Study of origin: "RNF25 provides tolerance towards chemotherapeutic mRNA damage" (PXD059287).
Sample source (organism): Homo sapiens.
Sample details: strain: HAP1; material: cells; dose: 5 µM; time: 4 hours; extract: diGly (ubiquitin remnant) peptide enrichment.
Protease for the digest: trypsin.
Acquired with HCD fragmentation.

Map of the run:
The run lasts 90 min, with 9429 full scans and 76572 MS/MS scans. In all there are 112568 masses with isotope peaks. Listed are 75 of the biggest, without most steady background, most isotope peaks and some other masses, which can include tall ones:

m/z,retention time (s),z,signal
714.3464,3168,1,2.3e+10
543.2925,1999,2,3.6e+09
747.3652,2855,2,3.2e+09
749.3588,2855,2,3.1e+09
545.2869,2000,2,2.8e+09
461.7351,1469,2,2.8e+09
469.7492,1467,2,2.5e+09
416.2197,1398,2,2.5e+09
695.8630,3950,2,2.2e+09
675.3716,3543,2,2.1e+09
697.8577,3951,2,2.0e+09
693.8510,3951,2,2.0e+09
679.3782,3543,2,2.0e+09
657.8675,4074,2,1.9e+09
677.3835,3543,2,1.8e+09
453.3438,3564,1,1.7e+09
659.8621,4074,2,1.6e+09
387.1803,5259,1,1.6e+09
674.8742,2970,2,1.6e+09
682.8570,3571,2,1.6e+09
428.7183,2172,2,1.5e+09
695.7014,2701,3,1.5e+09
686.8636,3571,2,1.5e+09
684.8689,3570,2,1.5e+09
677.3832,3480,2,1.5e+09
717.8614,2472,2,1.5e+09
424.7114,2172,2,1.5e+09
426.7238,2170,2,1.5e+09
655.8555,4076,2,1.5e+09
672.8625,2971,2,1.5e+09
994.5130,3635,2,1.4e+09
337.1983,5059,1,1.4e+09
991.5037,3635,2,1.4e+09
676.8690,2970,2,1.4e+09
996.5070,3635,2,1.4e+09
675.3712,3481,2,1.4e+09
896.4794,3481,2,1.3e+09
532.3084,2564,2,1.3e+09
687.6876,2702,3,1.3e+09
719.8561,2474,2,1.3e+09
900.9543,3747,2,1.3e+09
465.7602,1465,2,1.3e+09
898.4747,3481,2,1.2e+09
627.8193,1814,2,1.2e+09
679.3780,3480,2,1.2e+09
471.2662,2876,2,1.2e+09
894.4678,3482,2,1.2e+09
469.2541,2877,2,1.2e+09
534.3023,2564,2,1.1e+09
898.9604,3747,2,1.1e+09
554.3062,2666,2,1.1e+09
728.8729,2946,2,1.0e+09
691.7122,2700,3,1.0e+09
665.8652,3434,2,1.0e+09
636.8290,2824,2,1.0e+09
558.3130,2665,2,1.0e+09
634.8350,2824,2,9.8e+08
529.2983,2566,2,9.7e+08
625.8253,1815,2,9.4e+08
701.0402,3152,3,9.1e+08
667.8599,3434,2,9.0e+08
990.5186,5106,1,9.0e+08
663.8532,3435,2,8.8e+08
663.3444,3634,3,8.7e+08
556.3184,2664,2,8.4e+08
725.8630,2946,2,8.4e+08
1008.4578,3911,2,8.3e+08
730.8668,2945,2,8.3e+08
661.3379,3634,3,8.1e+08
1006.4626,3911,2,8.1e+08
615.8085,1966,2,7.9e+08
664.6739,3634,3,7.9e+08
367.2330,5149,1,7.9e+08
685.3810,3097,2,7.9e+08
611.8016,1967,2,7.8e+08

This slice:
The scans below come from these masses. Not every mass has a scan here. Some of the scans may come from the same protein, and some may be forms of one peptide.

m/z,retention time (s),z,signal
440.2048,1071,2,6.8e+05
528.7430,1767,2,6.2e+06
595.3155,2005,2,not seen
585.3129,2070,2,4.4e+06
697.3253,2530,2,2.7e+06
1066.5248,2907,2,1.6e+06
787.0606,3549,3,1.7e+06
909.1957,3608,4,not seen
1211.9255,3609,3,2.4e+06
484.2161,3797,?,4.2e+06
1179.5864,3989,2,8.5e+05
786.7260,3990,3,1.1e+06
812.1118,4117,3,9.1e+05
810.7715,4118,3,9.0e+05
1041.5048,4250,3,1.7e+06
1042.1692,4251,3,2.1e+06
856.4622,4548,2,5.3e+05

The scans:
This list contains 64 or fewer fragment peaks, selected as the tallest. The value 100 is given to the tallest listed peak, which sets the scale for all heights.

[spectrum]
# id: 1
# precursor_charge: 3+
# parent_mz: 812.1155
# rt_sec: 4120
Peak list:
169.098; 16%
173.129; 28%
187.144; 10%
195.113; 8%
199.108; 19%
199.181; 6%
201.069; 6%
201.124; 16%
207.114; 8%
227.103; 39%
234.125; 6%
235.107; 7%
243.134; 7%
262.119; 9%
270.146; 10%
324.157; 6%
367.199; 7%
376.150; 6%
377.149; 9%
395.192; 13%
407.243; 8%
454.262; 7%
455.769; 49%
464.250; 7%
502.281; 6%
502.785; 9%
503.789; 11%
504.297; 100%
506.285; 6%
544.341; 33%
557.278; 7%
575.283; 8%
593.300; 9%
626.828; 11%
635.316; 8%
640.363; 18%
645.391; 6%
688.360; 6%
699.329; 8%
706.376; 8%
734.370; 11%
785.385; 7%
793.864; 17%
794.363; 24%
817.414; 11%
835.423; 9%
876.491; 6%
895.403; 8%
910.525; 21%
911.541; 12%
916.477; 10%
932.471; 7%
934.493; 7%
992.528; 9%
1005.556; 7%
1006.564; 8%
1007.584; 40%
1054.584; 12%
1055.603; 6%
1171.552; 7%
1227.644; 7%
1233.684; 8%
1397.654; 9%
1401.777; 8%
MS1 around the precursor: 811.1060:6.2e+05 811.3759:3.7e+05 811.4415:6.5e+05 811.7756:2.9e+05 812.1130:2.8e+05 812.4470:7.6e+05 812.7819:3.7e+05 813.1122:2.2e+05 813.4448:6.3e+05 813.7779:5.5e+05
Possible peptides: {"TVSFSAIEVVPAPEPPPATPPQAK[Label:2H(4)]": 0.99}
Protein: Histone-lysine N-methyltransferase SETD1A (SETD1A, O15047)
Peak labels: y5 (544.341) | y6 (645.391) | y8^2 (407.243) | y9 (910.525) | y9^2 (455.769) | y10 (1007.584) | y10^2 (504.297) | y12 (1233.684) | y14 (1401.777) | b2 (201.124) | b6 (593.300) | b7 (706.376) | b8 (835.423) | b9 (934.493) | b3-18 (270.146) | b6-18 (575.283) | b8-18 (817.414) | b9-18 (916.477) | a2 (173.129) | int PA (169.098) | int PP (195.113) | int TP (199.108) | int SF-28 (207.114) | int PE (227.103) | int SF (235.107) | int IE (243.134) | int PEP (324.157) | int PPAT (367.199) | int PAPE (395.192) | int PPPAT (464.250)

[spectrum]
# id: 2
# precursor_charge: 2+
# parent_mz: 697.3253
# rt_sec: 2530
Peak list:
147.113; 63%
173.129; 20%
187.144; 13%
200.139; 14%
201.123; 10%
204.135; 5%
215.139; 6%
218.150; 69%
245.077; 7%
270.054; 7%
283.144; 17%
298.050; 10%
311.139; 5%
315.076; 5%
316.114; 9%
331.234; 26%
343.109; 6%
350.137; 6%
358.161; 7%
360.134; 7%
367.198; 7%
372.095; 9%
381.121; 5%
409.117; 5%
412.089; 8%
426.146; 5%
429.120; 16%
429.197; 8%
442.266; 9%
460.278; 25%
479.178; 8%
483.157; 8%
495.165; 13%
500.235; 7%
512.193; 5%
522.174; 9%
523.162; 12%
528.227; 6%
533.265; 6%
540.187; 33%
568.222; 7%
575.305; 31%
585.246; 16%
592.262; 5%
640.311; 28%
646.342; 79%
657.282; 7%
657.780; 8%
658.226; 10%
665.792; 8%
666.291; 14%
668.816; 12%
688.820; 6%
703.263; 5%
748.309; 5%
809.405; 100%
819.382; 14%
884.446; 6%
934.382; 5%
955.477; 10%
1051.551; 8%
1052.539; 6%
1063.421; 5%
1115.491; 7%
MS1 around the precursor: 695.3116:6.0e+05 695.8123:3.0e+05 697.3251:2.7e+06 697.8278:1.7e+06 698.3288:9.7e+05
Possible peptides: {"C[+125.0477]NK[+114.0429]YADELAK": 0.90}
Protein: Tax1-binding protein 1 (TAX1BP1, Q86VP1)
Peak labels: y1 (147.113) | y2 (218.150) | y3 (331.234) | y4 (460.278) | y5 (575.305) | y6 (646.342) | y7 (809.405) | y8 (1051.551) | b2 (343.109) | b3 (585.246) | b4 (748.309) | b6 (934.382) | b7 (1063.421) | y2-18 (200.139) | y2-17 (201.123) | y4-18 (442.266) | b3-17 (568.222) | precursor-17^2 (688.820) | int DE (245.077) | int ADE (316.114) | int YAD (350.137) | int DEL (358.161) | int ADEL (429.197) | int YADE (479.178)

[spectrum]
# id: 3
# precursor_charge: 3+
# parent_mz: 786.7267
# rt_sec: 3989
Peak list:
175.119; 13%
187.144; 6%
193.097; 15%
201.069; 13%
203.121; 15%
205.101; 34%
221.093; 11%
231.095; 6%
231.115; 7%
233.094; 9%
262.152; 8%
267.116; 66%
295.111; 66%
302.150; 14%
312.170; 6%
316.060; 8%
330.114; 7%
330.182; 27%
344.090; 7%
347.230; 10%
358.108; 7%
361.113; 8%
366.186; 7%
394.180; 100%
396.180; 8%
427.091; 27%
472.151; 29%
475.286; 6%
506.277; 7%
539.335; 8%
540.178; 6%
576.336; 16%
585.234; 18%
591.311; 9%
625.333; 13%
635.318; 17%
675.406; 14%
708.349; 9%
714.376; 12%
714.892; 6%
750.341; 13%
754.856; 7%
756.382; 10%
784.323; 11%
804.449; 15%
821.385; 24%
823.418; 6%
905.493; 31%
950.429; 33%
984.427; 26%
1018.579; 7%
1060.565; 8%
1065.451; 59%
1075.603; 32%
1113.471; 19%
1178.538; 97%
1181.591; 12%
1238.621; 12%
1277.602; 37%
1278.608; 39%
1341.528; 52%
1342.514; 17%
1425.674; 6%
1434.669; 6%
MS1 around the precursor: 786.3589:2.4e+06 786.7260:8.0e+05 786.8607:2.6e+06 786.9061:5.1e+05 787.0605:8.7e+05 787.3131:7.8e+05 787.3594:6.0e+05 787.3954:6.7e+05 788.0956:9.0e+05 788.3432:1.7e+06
Possible peptides: {"C[+125.0477]DQLQAEQK[+114.0429]GLTEVTQSLK": 0.90}
Protein: Tax1-binding protein 1 (TAX1BP1, Q86VP1)
Peak labels: y3 (347.230) | y4 (475.286) | y5 (576.336) | y6 (675.406) | y7 (804.449) | y8 (905.493) | y9 (1018.579) | y10 (1075.603) | b2 (344.090) | b3 (472.151) | b4 (585.234) | b6 (784.323) | y12-17^2 (714.892) | a1 (201.069)

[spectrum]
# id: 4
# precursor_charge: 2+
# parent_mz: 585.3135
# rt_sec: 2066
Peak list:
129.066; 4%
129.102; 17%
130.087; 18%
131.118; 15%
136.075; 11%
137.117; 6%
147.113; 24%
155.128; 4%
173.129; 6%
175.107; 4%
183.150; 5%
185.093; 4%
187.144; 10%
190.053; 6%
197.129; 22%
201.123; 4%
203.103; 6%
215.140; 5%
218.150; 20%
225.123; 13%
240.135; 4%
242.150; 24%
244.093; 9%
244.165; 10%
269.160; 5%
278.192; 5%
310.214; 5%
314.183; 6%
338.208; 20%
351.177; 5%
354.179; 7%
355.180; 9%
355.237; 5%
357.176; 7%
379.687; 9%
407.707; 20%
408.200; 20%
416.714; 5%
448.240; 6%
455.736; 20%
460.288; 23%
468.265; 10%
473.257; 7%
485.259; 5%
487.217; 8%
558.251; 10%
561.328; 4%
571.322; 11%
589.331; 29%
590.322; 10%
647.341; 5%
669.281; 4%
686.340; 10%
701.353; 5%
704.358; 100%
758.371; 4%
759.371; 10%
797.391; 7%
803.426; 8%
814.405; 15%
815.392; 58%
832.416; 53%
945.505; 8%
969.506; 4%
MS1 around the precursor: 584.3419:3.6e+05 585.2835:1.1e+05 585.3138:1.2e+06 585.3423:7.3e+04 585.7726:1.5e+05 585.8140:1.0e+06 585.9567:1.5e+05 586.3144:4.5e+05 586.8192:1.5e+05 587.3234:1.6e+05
Possible peptides: {"[Gln->pyro-Glu]-QLLQDEK[GG]AK": 0.99}
Protein: Tax1-binding protein 1 (TAX1BP1, Q86VP1)
Peak labels: y1 (147.113) | y2 (218.150) | y3 (460.288) | y4 (589.331) | y5 (704.358) | y6 (832.416) | y6^2 (416.714) | y7 (945.505) | y7^2 (473.257) | b2 (225.123) | b3 (338.208) | y1-18 (129.102) | y1-17 (130.087) | y2-17 (201.123) | y4-18 (571.322) | y6-18 (814.405) | y6-17 (815.392) | y6-18^2 (407.707) | y6-17^2 (408.200) | a2 (197.129) | a3 (310.214) | int LQ (242.150) | int QD (244.093) | int K[GG]A (314.183) | int LLQ (355.237) | int LQD (357.176) | int DEK[GG] (487.217) | int DEK[GG]A (558.251)

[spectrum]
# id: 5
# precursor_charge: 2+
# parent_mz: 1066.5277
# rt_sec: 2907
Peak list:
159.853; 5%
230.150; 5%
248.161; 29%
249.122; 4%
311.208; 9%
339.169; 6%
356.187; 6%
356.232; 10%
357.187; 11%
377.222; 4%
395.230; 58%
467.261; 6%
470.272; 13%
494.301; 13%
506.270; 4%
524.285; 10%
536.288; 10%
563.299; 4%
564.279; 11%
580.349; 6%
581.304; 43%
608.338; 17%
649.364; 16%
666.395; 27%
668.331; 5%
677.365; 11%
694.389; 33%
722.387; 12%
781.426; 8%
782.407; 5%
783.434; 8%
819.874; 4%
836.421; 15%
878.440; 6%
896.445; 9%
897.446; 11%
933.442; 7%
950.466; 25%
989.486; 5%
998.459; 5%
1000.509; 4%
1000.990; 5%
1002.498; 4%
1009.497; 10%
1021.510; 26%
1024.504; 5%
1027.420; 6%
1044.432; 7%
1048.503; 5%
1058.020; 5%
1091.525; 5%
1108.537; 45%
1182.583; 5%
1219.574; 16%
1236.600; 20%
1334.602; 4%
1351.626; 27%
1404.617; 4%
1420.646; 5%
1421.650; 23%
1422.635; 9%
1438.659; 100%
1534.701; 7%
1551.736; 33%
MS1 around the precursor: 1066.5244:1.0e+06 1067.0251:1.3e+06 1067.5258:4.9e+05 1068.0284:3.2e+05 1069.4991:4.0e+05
Possible peptides: {"[Gln->pyro-Glu]-QINK[GG]LSDQSANNNNVFTK": 0.99}
Protein: Tax1-binding protein 1 (TAX1BP1, Q86VP1)
Peak labels: y2 (248.161) | y3 (395.230) | y4 (494.301) | y5 (608.338) | y6 (722.387) | y7 (836.421) | y8 (950.466) | y9 (1021.510) | y10 (1108.537) | y11 (1236.600) | y12 (1351.626) | y13 (1438.659) | y14 (1551.736) | y15^2 (897.446) | b3 (339.169) | b4 (581.304) | b5 (694.389) | b6 (781.426) | b7 (896.445) | b8 (1024.504) | b10 (1182.583) | b14^2 (819.874) | y2-18 (230.150) | y3-18 (377.222) | y8-17 (933.442) | y10-17 (1091.525) | y11-17 (1219.574) | y12-17 (1334.602) | y13-18 (1420.646) | y13-17 (1421.650) | y14-17 (1534.701) | y17-17^2 (1002.498) | b4-18 (563.299) | b4-17 (564.279) | b5-17 (677.365) | b7-18 (878.440) | a5 (666.395) | precursor-17^2 (1058.020) | int FT (249.122) | int K[GG]L (356.232) | int NK[GG] (357.187) | int INK[GG] (470.272)

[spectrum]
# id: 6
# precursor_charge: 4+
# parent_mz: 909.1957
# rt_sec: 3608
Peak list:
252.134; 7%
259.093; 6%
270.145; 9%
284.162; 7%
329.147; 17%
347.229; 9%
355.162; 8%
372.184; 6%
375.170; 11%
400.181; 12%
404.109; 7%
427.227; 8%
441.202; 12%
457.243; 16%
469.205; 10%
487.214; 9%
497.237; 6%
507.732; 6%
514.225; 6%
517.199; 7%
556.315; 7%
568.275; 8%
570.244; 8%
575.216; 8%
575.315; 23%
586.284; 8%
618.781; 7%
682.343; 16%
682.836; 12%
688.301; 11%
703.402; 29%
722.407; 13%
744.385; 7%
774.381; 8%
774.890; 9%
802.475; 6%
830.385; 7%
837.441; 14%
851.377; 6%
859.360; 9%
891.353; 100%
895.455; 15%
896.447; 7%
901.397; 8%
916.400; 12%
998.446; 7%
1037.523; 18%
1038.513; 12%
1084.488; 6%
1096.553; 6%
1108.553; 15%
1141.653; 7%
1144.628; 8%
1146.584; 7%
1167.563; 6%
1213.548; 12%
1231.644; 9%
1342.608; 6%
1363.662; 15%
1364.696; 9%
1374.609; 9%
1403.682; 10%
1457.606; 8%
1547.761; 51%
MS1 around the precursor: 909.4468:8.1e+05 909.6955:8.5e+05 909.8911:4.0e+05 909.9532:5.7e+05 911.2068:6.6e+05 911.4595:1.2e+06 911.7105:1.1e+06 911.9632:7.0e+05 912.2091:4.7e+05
Possible peptides: {"VNDASVNTDPATSASTVDVK[GG]PSPSAAEADFDIVTK": 0.90}
Protein: Tax1-binding protein 1 (TAX1BP1, Q86VP1)
Peak labels: y3 (347.229) | y6 (722.407) | y7 (837.441) | y9 (1037.523) | y10 (1108.553) | y13 (1363.662) | y13^2 (682.343) | y15 (1547.761) | y15^2 (774.381) | y16^2 (895.455) | b3 (329.147) | b4 (400.181) | b5 (487.214) | b6 (586.284) | b9 (916.400) | b11 (1084.488) | b5-18 (469.205) | b6-18 (568.275) | int PAT-18 (252.134) | int PAT (270.145) | int K[GG]PS (427.227) | int DVK[GG] (457.243) | y15^2+i (774.890)

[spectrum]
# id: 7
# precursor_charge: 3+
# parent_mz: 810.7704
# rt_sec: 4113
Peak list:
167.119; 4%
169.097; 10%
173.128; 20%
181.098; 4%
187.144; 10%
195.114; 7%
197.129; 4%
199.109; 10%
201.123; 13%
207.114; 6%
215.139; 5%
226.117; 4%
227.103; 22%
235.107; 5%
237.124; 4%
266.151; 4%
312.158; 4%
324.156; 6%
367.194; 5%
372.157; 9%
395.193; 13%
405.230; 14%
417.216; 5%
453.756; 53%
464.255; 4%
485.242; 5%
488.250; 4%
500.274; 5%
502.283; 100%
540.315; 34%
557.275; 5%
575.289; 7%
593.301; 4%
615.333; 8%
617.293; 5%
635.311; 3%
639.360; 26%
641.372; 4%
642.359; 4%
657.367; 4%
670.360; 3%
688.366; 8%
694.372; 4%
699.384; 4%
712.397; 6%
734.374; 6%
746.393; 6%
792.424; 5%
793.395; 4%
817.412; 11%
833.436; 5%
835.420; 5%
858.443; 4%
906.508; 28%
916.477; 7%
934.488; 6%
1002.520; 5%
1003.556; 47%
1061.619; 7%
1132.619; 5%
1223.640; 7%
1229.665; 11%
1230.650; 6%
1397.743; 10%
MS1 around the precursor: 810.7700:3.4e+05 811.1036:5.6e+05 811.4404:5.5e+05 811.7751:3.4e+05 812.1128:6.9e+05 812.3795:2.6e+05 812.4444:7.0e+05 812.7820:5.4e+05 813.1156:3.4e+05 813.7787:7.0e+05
Compared with scan 1, this peptide measures about 4.04 Da lighter. Recurring here: scan 1's b2, b6, b8 and b9. Shifted by that mass, divided by the ion's charge: scan 1's y5 to 540.315, y8^2 to 405.230, y9 to 906.508, y9^2 to 453.756, y10 to 1003.556.
Possible peptides: {"TVSFSAIEVVPAPEPPPATPPQAK": 0.99}
Protein: Histone-lysine N-methyltransferase SETD1A (SETD1A, O15047)
Peak labels: y5 (540.315) | y6 (641.372) | y7 (712.397) | y8^2 (405.230) | y9 (906.508) | y9^2 (453.756) | y10 (1003.556) | y10^2 (502.283) | y12 (1229.665) | y12^2 (615.333) | y14 (1397.743) | y14^2 (699.384) | b2 (201.123) | b6 (593.301) | b8 (835.420) | b9 (934.488) | y8-17 (792.424) | b4-18 (417.216) | b6-18 (575.289) | b7-18 (688.366) | b8-18 (817.412) | b9-18 (916.477) | a2 (173.128) | int PP-28 (167.119) | int PA (169.097) | int TP-18 (181.098) | int PP (195.114) | int VP (197.129) | int TP (199.109) | int SF-28 (207.114) | int PQ (226.117) | int PE (227.103) | int SF (235.107) | int PAP (266.151) | int PEP (324.156) | int PAPE (395.193)

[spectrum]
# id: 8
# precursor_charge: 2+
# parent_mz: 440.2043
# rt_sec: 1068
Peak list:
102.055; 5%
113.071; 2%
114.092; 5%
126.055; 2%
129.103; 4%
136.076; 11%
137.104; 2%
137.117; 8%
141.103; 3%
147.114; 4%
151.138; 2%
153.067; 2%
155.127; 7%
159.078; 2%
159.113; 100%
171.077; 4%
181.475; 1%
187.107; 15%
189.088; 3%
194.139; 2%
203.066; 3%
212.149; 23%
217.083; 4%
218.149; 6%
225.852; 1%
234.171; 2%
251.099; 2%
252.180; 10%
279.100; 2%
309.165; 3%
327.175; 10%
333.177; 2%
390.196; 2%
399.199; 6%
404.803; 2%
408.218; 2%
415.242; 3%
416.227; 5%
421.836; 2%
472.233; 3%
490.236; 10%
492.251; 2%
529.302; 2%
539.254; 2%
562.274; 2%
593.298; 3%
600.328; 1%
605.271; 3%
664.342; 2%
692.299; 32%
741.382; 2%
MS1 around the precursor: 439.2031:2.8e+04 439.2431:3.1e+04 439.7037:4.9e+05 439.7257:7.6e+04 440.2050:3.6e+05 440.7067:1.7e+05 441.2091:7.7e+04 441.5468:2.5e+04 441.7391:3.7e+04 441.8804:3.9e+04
Possible peptides: {"ESTM[Oxidation]YPK[Label:13C(6)15N(2)]": 0.85}
Protein: Protein RCC2 (RCC2, Q9P258)
Peak labels: y1 (155.127) | y2 (252.180) | y3 (415.242) | y4 (562.274) | b2 (217.083) | y1-18 (137.117) | y2-18 (234.171) | a1 (102.055) | a2 (189.088) | immonium Y (136.076)

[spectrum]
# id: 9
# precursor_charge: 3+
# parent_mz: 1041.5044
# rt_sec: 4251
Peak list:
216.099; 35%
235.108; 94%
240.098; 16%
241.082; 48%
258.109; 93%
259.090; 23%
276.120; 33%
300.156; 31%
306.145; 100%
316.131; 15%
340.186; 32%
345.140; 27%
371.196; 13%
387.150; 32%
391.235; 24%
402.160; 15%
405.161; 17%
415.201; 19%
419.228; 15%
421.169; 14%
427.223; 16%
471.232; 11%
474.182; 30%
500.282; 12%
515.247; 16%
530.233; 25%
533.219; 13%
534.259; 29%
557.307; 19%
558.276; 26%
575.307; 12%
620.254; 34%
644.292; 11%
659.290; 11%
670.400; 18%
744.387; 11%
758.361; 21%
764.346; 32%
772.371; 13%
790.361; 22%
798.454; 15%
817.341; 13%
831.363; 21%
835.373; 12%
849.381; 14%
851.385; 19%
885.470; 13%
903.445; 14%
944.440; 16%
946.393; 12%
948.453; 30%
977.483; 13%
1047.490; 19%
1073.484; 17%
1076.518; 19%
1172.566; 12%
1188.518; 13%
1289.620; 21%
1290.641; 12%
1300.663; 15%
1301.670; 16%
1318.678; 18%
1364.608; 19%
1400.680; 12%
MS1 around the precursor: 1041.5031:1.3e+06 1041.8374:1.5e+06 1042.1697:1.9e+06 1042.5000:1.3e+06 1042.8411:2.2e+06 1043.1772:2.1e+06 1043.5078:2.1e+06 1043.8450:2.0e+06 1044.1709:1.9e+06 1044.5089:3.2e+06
Possible peptides: {"YAAIDPSMVSAEELEVQK[GG]GSLGISQEEQ": 0.99}
Protein: Maspardin (SPG21, Q9NZD8)
Peak labels: y2 (276.120) | y3 (405.161) | y4 (533.219) | y5 (620.254) | y7 (790.361) | y8 (903.445) | y10 (1047.490) | y11 (1289.620) | b2 (235.108) | b3 (306.145) | b4 (419.228) | b5 (534.259) | b8 (849.381) | b9 (948.453) | b13 (1364.608) | y2-18 (258.109) | y2-17 (259.090) | y3-18 (387.150) | y12-17 (1400.680) | b8-18 (831.363) | a4 (391.235) | int SQ (216.099) | int AID (300.156) | int PSM (316.131) | int SQE (345.140) | int AAID (371.196) | int PSMV (415.201) | int SQEE (474.182) | int K[GG]GSL (500.282)

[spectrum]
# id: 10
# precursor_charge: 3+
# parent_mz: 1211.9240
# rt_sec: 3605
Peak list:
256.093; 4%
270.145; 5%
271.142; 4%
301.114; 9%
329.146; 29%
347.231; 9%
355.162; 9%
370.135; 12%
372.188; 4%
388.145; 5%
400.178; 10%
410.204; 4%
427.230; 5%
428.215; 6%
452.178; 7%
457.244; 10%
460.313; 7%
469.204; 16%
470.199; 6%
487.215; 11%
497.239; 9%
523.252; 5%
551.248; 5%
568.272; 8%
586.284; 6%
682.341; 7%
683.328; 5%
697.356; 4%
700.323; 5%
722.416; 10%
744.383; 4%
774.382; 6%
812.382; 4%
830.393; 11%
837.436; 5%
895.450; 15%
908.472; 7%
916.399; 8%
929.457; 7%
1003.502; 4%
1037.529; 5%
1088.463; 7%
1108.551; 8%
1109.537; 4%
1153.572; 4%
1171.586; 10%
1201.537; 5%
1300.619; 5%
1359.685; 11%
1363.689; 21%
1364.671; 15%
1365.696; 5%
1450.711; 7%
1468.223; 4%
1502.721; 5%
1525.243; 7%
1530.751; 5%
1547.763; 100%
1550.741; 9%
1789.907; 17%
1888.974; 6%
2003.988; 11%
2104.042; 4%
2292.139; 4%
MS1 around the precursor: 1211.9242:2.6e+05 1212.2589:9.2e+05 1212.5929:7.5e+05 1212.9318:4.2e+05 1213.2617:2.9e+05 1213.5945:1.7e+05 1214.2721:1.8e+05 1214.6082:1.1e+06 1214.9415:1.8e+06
The same neutral mass as scan 6, in a different charge state and at about the same time. The peaks in common include that scan's y7, y9, y10, y13, y13^2, y15, y15^2 and y16^2.
Possible peptides: {"VNDASVNTDPATSASTVDVK[GG]PSPSAAEADFDIVTK": 0.99}
Protein: Tax1-binding protein 1 (TAX1BP1, Q86VP1)
Peak labels: y3 (347.231) | y4 (460.313) | y6 (722.416) | y7 (837.436) | y8 (908.472) | y9 (1037.529) | y10 (1108.551) | y13 (1363.689) | y13^2 (682.341) | y14 (1450.711) | y15 (1547.763) | y15^2 (774.382) | y16 (1789.907) | y16^2 (895.450) | y17 (1888.974) | y18 (2003.988) | y26^2 (1359.685) | b3 (329.146) | b4 (400.178) | b5 (487.215) | b6 (586.284) | b7 (700.323) | b9 (916.399) | y15-17 (1530.751) | b5-18 (469.204) | b6-18 (568.272) | a4 (372.188) | int PAT (270.145) | int NDA (301.114) | int NDAS (388.145) | int K[GG]PS (427.230) | int PATSA (428.215) | int DVK[GG] (457.244)

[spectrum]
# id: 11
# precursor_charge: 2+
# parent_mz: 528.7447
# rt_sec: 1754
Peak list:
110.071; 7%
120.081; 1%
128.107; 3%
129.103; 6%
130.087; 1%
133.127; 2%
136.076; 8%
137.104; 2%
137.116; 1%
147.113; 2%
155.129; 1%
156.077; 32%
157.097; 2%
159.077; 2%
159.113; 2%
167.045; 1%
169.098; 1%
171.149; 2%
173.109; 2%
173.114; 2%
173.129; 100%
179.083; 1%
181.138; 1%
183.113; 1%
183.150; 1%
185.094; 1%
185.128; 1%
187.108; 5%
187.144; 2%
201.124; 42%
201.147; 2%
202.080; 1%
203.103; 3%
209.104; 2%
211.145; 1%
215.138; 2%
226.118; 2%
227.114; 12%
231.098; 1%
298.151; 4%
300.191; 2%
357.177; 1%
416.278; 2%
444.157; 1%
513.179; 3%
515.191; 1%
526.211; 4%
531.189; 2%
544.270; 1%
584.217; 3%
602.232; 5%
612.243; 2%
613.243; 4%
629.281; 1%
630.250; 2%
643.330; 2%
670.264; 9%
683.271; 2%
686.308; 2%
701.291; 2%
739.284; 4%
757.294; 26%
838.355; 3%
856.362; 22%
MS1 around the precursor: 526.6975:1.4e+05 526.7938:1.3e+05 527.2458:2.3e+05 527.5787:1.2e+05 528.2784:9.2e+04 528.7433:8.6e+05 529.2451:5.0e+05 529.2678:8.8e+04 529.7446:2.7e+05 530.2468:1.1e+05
Possible peptides: {"TVVSGSC[+125.0477]AAH": 0.90}
Protein: Protein RCC2 (RCC2, Q9P258)
Peak labels: y1 (156.077) | y2 (227.114) | y3 (298.151) | y4 (526.211) | y5 (613.243) | y6 (670.264) | y7 (757.294) | y8 (856.362) | b2 (201.124) | b3 (300.191) | y2-18 (209.104) | y7-18 (739.284) | y8-18 (838.355) | b2-18 (183.113) | a2 (173.129) | int VS-28 (159.113) | int VS-18 (169.098) | int VS (187.108) | int GSC[+125.0477]A (444.157) | immonium H (110.071)

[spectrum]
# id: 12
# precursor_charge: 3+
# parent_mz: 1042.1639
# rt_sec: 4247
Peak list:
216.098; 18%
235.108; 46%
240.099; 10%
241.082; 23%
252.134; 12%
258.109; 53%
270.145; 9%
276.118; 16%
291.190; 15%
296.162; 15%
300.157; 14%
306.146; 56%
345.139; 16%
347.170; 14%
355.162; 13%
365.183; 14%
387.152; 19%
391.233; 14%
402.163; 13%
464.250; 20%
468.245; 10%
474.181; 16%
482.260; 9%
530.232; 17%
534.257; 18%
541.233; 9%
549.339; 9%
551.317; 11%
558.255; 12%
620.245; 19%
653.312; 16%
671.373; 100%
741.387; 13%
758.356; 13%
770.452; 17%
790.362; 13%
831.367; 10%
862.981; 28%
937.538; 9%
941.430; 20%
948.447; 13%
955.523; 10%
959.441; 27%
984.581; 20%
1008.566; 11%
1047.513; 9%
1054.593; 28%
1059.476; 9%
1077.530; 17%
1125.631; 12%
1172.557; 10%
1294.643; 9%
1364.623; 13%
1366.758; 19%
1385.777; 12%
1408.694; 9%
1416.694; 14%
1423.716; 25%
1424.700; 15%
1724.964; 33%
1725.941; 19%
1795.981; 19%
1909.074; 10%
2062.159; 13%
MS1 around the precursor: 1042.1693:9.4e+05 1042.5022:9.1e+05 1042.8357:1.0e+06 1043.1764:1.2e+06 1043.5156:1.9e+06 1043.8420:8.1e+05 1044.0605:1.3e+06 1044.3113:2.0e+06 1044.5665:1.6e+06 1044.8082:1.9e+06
Possible peptides: {"YAAIDPSMVSAEELEVQ[Deamidated]K[GG]GSLGISQEEQ with an M+1 precursor": 0.55, "YAAIDPSMVSAEELEVQK[GG]GSLGISQEEQ with an M+2 precursor": 0.30}
The extra dalton could be deamidation or an isotope peak.
Protein: Maspardin (SPG21, Q9NZD8)
Peak labels for the first candidate: y2 (276.118) | y5 (620.245) | y7 (790.362) | y10 (1047.513) | b2 (235.108) | b3 (306.146) | b5 (534.257) | b9 (948.447) | b13 (1364.623) | b26^2 (1424.700) | y2-18 (258.109) | y3-18 (387.152) | b8-18 (831.367) | int AID (300.157) | int SQE (345.139) | int SQEE (474.181)

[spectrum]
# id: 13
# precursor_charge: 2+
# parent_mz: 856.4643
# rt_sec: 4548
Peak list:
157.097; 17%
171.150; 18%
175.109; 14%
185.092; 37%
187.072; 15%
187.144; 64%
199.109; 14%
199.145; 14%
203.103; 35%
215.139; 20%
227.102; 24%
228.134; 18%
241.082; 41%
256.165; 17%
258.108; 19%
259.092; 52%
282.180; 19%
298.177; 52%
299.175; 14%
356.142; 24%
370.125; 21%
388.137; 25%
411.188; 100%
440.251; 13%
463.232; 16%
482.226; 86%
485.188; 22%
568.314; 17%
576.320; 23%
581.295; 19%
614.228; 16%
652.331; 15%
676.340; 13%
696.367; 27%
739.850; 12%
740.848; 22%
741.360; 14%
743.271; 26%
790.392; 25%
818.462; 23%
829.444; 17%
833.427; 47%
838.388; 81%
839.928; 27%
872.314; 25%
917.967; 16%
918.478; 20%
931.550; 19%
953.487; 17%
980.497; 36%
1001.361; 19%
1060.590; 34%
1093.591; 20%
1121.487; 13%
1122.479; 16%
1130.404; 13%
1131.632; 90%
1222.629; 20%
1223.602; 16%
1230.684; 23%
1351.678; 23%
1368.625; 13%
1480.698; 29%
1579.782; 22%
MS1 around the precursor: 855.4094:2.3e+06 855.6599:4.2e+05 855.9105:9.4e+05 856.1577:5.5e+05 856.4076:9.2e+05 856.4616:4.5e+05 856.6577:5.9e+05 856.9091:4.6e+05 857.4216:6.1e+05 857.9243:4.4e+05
Possible peptides: {"[Gln->pyro-Glu]-QLADAVAELK[GG]LNAMK": 0.90}
Protein: Tax1-binding protein 1 (TAX1BP1, Q86VP1)
Peak labels: y4 (463.232) | y5 (576.320) | y6 (818.462) | y7 (931.550) | y8 (1060.590) | y9 (1131.632) | y10 (1230.684) | b4 (411.188) | b5 (482.226) | b6 (581.295) | b7 (652.331) | int ADA (258.108)

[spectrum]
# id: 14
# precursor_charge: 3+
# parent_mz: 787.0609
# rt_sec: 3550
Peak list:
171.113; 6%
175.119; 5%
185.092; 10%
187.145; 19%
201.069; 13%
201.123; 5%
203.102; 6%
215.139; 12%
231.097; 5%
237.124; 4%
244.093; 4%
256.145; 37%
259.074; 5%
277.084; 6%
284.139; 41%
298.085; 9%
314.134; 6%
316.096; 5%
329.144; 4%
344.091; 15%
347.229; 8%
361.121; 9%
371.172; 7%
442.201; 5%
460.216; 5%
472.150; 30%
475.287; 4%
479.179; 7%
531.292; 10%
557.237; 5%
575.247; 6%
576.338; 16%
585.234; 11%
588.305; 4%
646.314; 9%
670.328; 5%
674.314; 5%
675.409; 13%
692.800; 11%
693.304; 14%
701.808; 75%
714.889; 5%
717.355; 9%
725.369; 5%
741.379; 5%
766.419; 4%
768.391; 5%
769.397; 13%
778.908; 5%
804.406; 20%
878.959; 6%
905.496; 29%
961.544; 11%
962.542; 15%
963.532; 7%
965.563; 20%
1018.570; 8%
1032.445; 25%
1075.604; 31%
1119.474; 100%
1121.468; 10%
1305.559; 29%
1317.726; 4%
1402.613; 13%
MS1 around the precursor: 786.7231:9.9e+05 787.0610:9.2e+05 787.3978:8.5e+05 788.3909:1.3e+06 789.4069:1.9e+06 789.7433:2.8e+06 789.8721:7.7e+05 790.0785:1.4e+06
Possible peptides: {"C[+125.0477]DQLQAEQK[+114.0429]GLTEVTQSLK with an M+1 precursor": 0.90}
Protein: Tax1-binding protein 1 (TAX1BP1, Q86VP1)
Peak labels: y3 (347.229) | y4 (475.287) | y5 (576.338) | y6 (675.409) | y8 (905.496) | y9 (1018.570) | y10 (1075.604) | y11 (1317.726) | b2 (344.091) | b3 (472.150) | b4 (585.234) | y12-17^2 (714.889) | y13-18^2 (778.908) | y15-17^2 (878.959) | a1 (201.069) | a2 (316.096) | a4 (557.237) | int QAE (329.144)

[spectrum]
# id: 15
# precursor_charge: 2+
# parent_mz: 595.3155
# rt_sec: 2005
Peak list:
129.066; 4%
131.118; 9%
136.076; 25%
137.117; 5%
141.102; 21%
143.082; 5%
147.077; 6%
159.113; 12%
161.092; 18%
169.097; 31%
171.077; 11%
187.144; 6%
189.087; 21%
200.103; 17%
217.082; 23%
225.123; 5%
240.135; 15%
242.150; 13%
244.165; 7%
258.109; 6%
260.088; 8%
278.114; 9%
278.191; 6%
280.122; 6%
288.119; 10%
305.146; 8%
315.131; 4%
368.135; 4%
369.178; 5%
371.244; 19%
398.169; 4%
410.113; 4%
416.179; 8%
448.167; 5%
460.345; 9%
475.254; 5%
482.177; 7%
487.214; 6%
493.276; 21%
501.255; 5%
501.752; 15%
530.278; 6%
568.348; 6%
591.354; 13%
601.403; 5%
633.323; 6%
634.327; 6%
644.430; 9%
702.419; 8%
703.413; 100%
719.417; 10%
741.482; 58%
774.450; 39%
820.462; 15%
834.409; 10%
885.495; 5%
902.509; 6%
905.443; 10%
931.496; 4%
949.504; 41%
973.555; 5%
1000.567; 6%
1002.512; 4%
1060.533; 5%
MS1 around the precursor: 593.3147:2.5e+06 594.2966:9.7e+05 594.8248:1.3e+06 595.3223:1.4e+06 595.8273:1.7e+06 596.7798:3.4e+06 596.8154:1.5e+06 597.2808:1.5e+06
Possible peptides: {"TDAQAPLPGGPR[Label:13C(6)15N(4)]": 0.80}
Protein: Solute carrier family 67 member A1 (SLC67A1, Q96BI1), if the peptide is right
Peak labels: y5 (493.276) | y7 (703.413) | y8 (774.450) | y9 (902.509) | y10 (973.555) | b2 (217.082) | b3 (288.119) | b4 (416.179) | b5 (487.214) | b4-18 (398.169) | a2 (189.087) | int DAQ (315.131)

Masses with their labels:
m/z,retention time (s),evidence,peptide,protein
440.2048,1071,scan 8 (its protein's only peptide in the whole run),ESTM[Oxidation]YPK[Label:13C(6)15N(2)],RCC2 (rests on one peptide)
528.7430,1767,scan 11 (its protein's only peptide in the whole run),TVVSGSC[+125.0477]AAH,RCC2 (rests on one peptide)
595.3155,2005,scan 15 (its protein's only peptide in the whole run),TDAQAPLPGGPR[Label:13C(6)15N(4)] (uncertain),"SLC67A1, if the peptide is right (rests on one peptide)"
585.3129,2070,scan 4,[Gln->pyro-Glu]-QLLQDEK[GG]AK,TAX1BP1
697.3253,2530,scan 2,C[+125.0477]NK[+114.0429]YADELAK,TAX1BP1
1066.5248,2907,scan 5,[Gln->pyro-Glu]-QINK[GG]LSDQSANNNNVFTK,TAX1BP1
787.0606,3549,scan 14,C[+125.0477]DQLQAEQK[+114.0429]GLTEVTQSLK with an M+1 precursor,TAX1BP1
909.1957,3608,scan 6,VNDASVNTDPATSASTVDVK[GG]PSPSAAEADFDIVTK,TAX1BP1
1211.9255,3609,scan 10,VNDASVNTDPATSASTVDVK[GG]PSPSAAEADFDIVTK,TAX1BP1
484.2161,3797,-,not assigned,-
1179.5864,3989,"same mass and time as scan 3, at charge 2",C[+125.0477]DQLQAEQK[+114.0429]GLTEVTQSLK,TAX1BP1
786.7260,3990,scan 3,C[+125.0477]DQLQAEQK[+114.0429]GLTEVTQSLK,TAX1BP1
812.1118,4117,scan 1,TVSFSAIEVVPAPEPPPATPPQAK[Label:2H(4)],SETD1A
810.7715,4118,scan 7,TVSFSAIEVVPAPEPPPATPPQAK,SETD1A
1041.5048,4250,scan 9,YAAIDPSMVSAEELEVQK[GG]GSLGISQEEQ,SPG21
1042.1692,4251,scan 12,YAAIDPSMVSAEELEVQ[Deamidated]K[GG]GSLGISQEEQ with an M+1 precursor (uncertain),SPG21
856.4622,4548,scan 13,[Gln->pyro-Glu]-QLADAVAELK[GG]LNAMK,TAX1BP1

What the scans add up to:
- Scans 2, 3, 4, 5, 6, 10, 13 and 14: 6 peptides of Tax1-binding protein 1 (TAX1BP1, Q86VP1). These scans cover residues 196-214, 404-418, 462-479, 487-521 and 543-561 of its 789 residues.
- Scans 8 and 11: 2 peptides of Protein RCC2 (RCC2, Q9P258). These scans cover residues 152-161 and 416-422 of its 522 residues.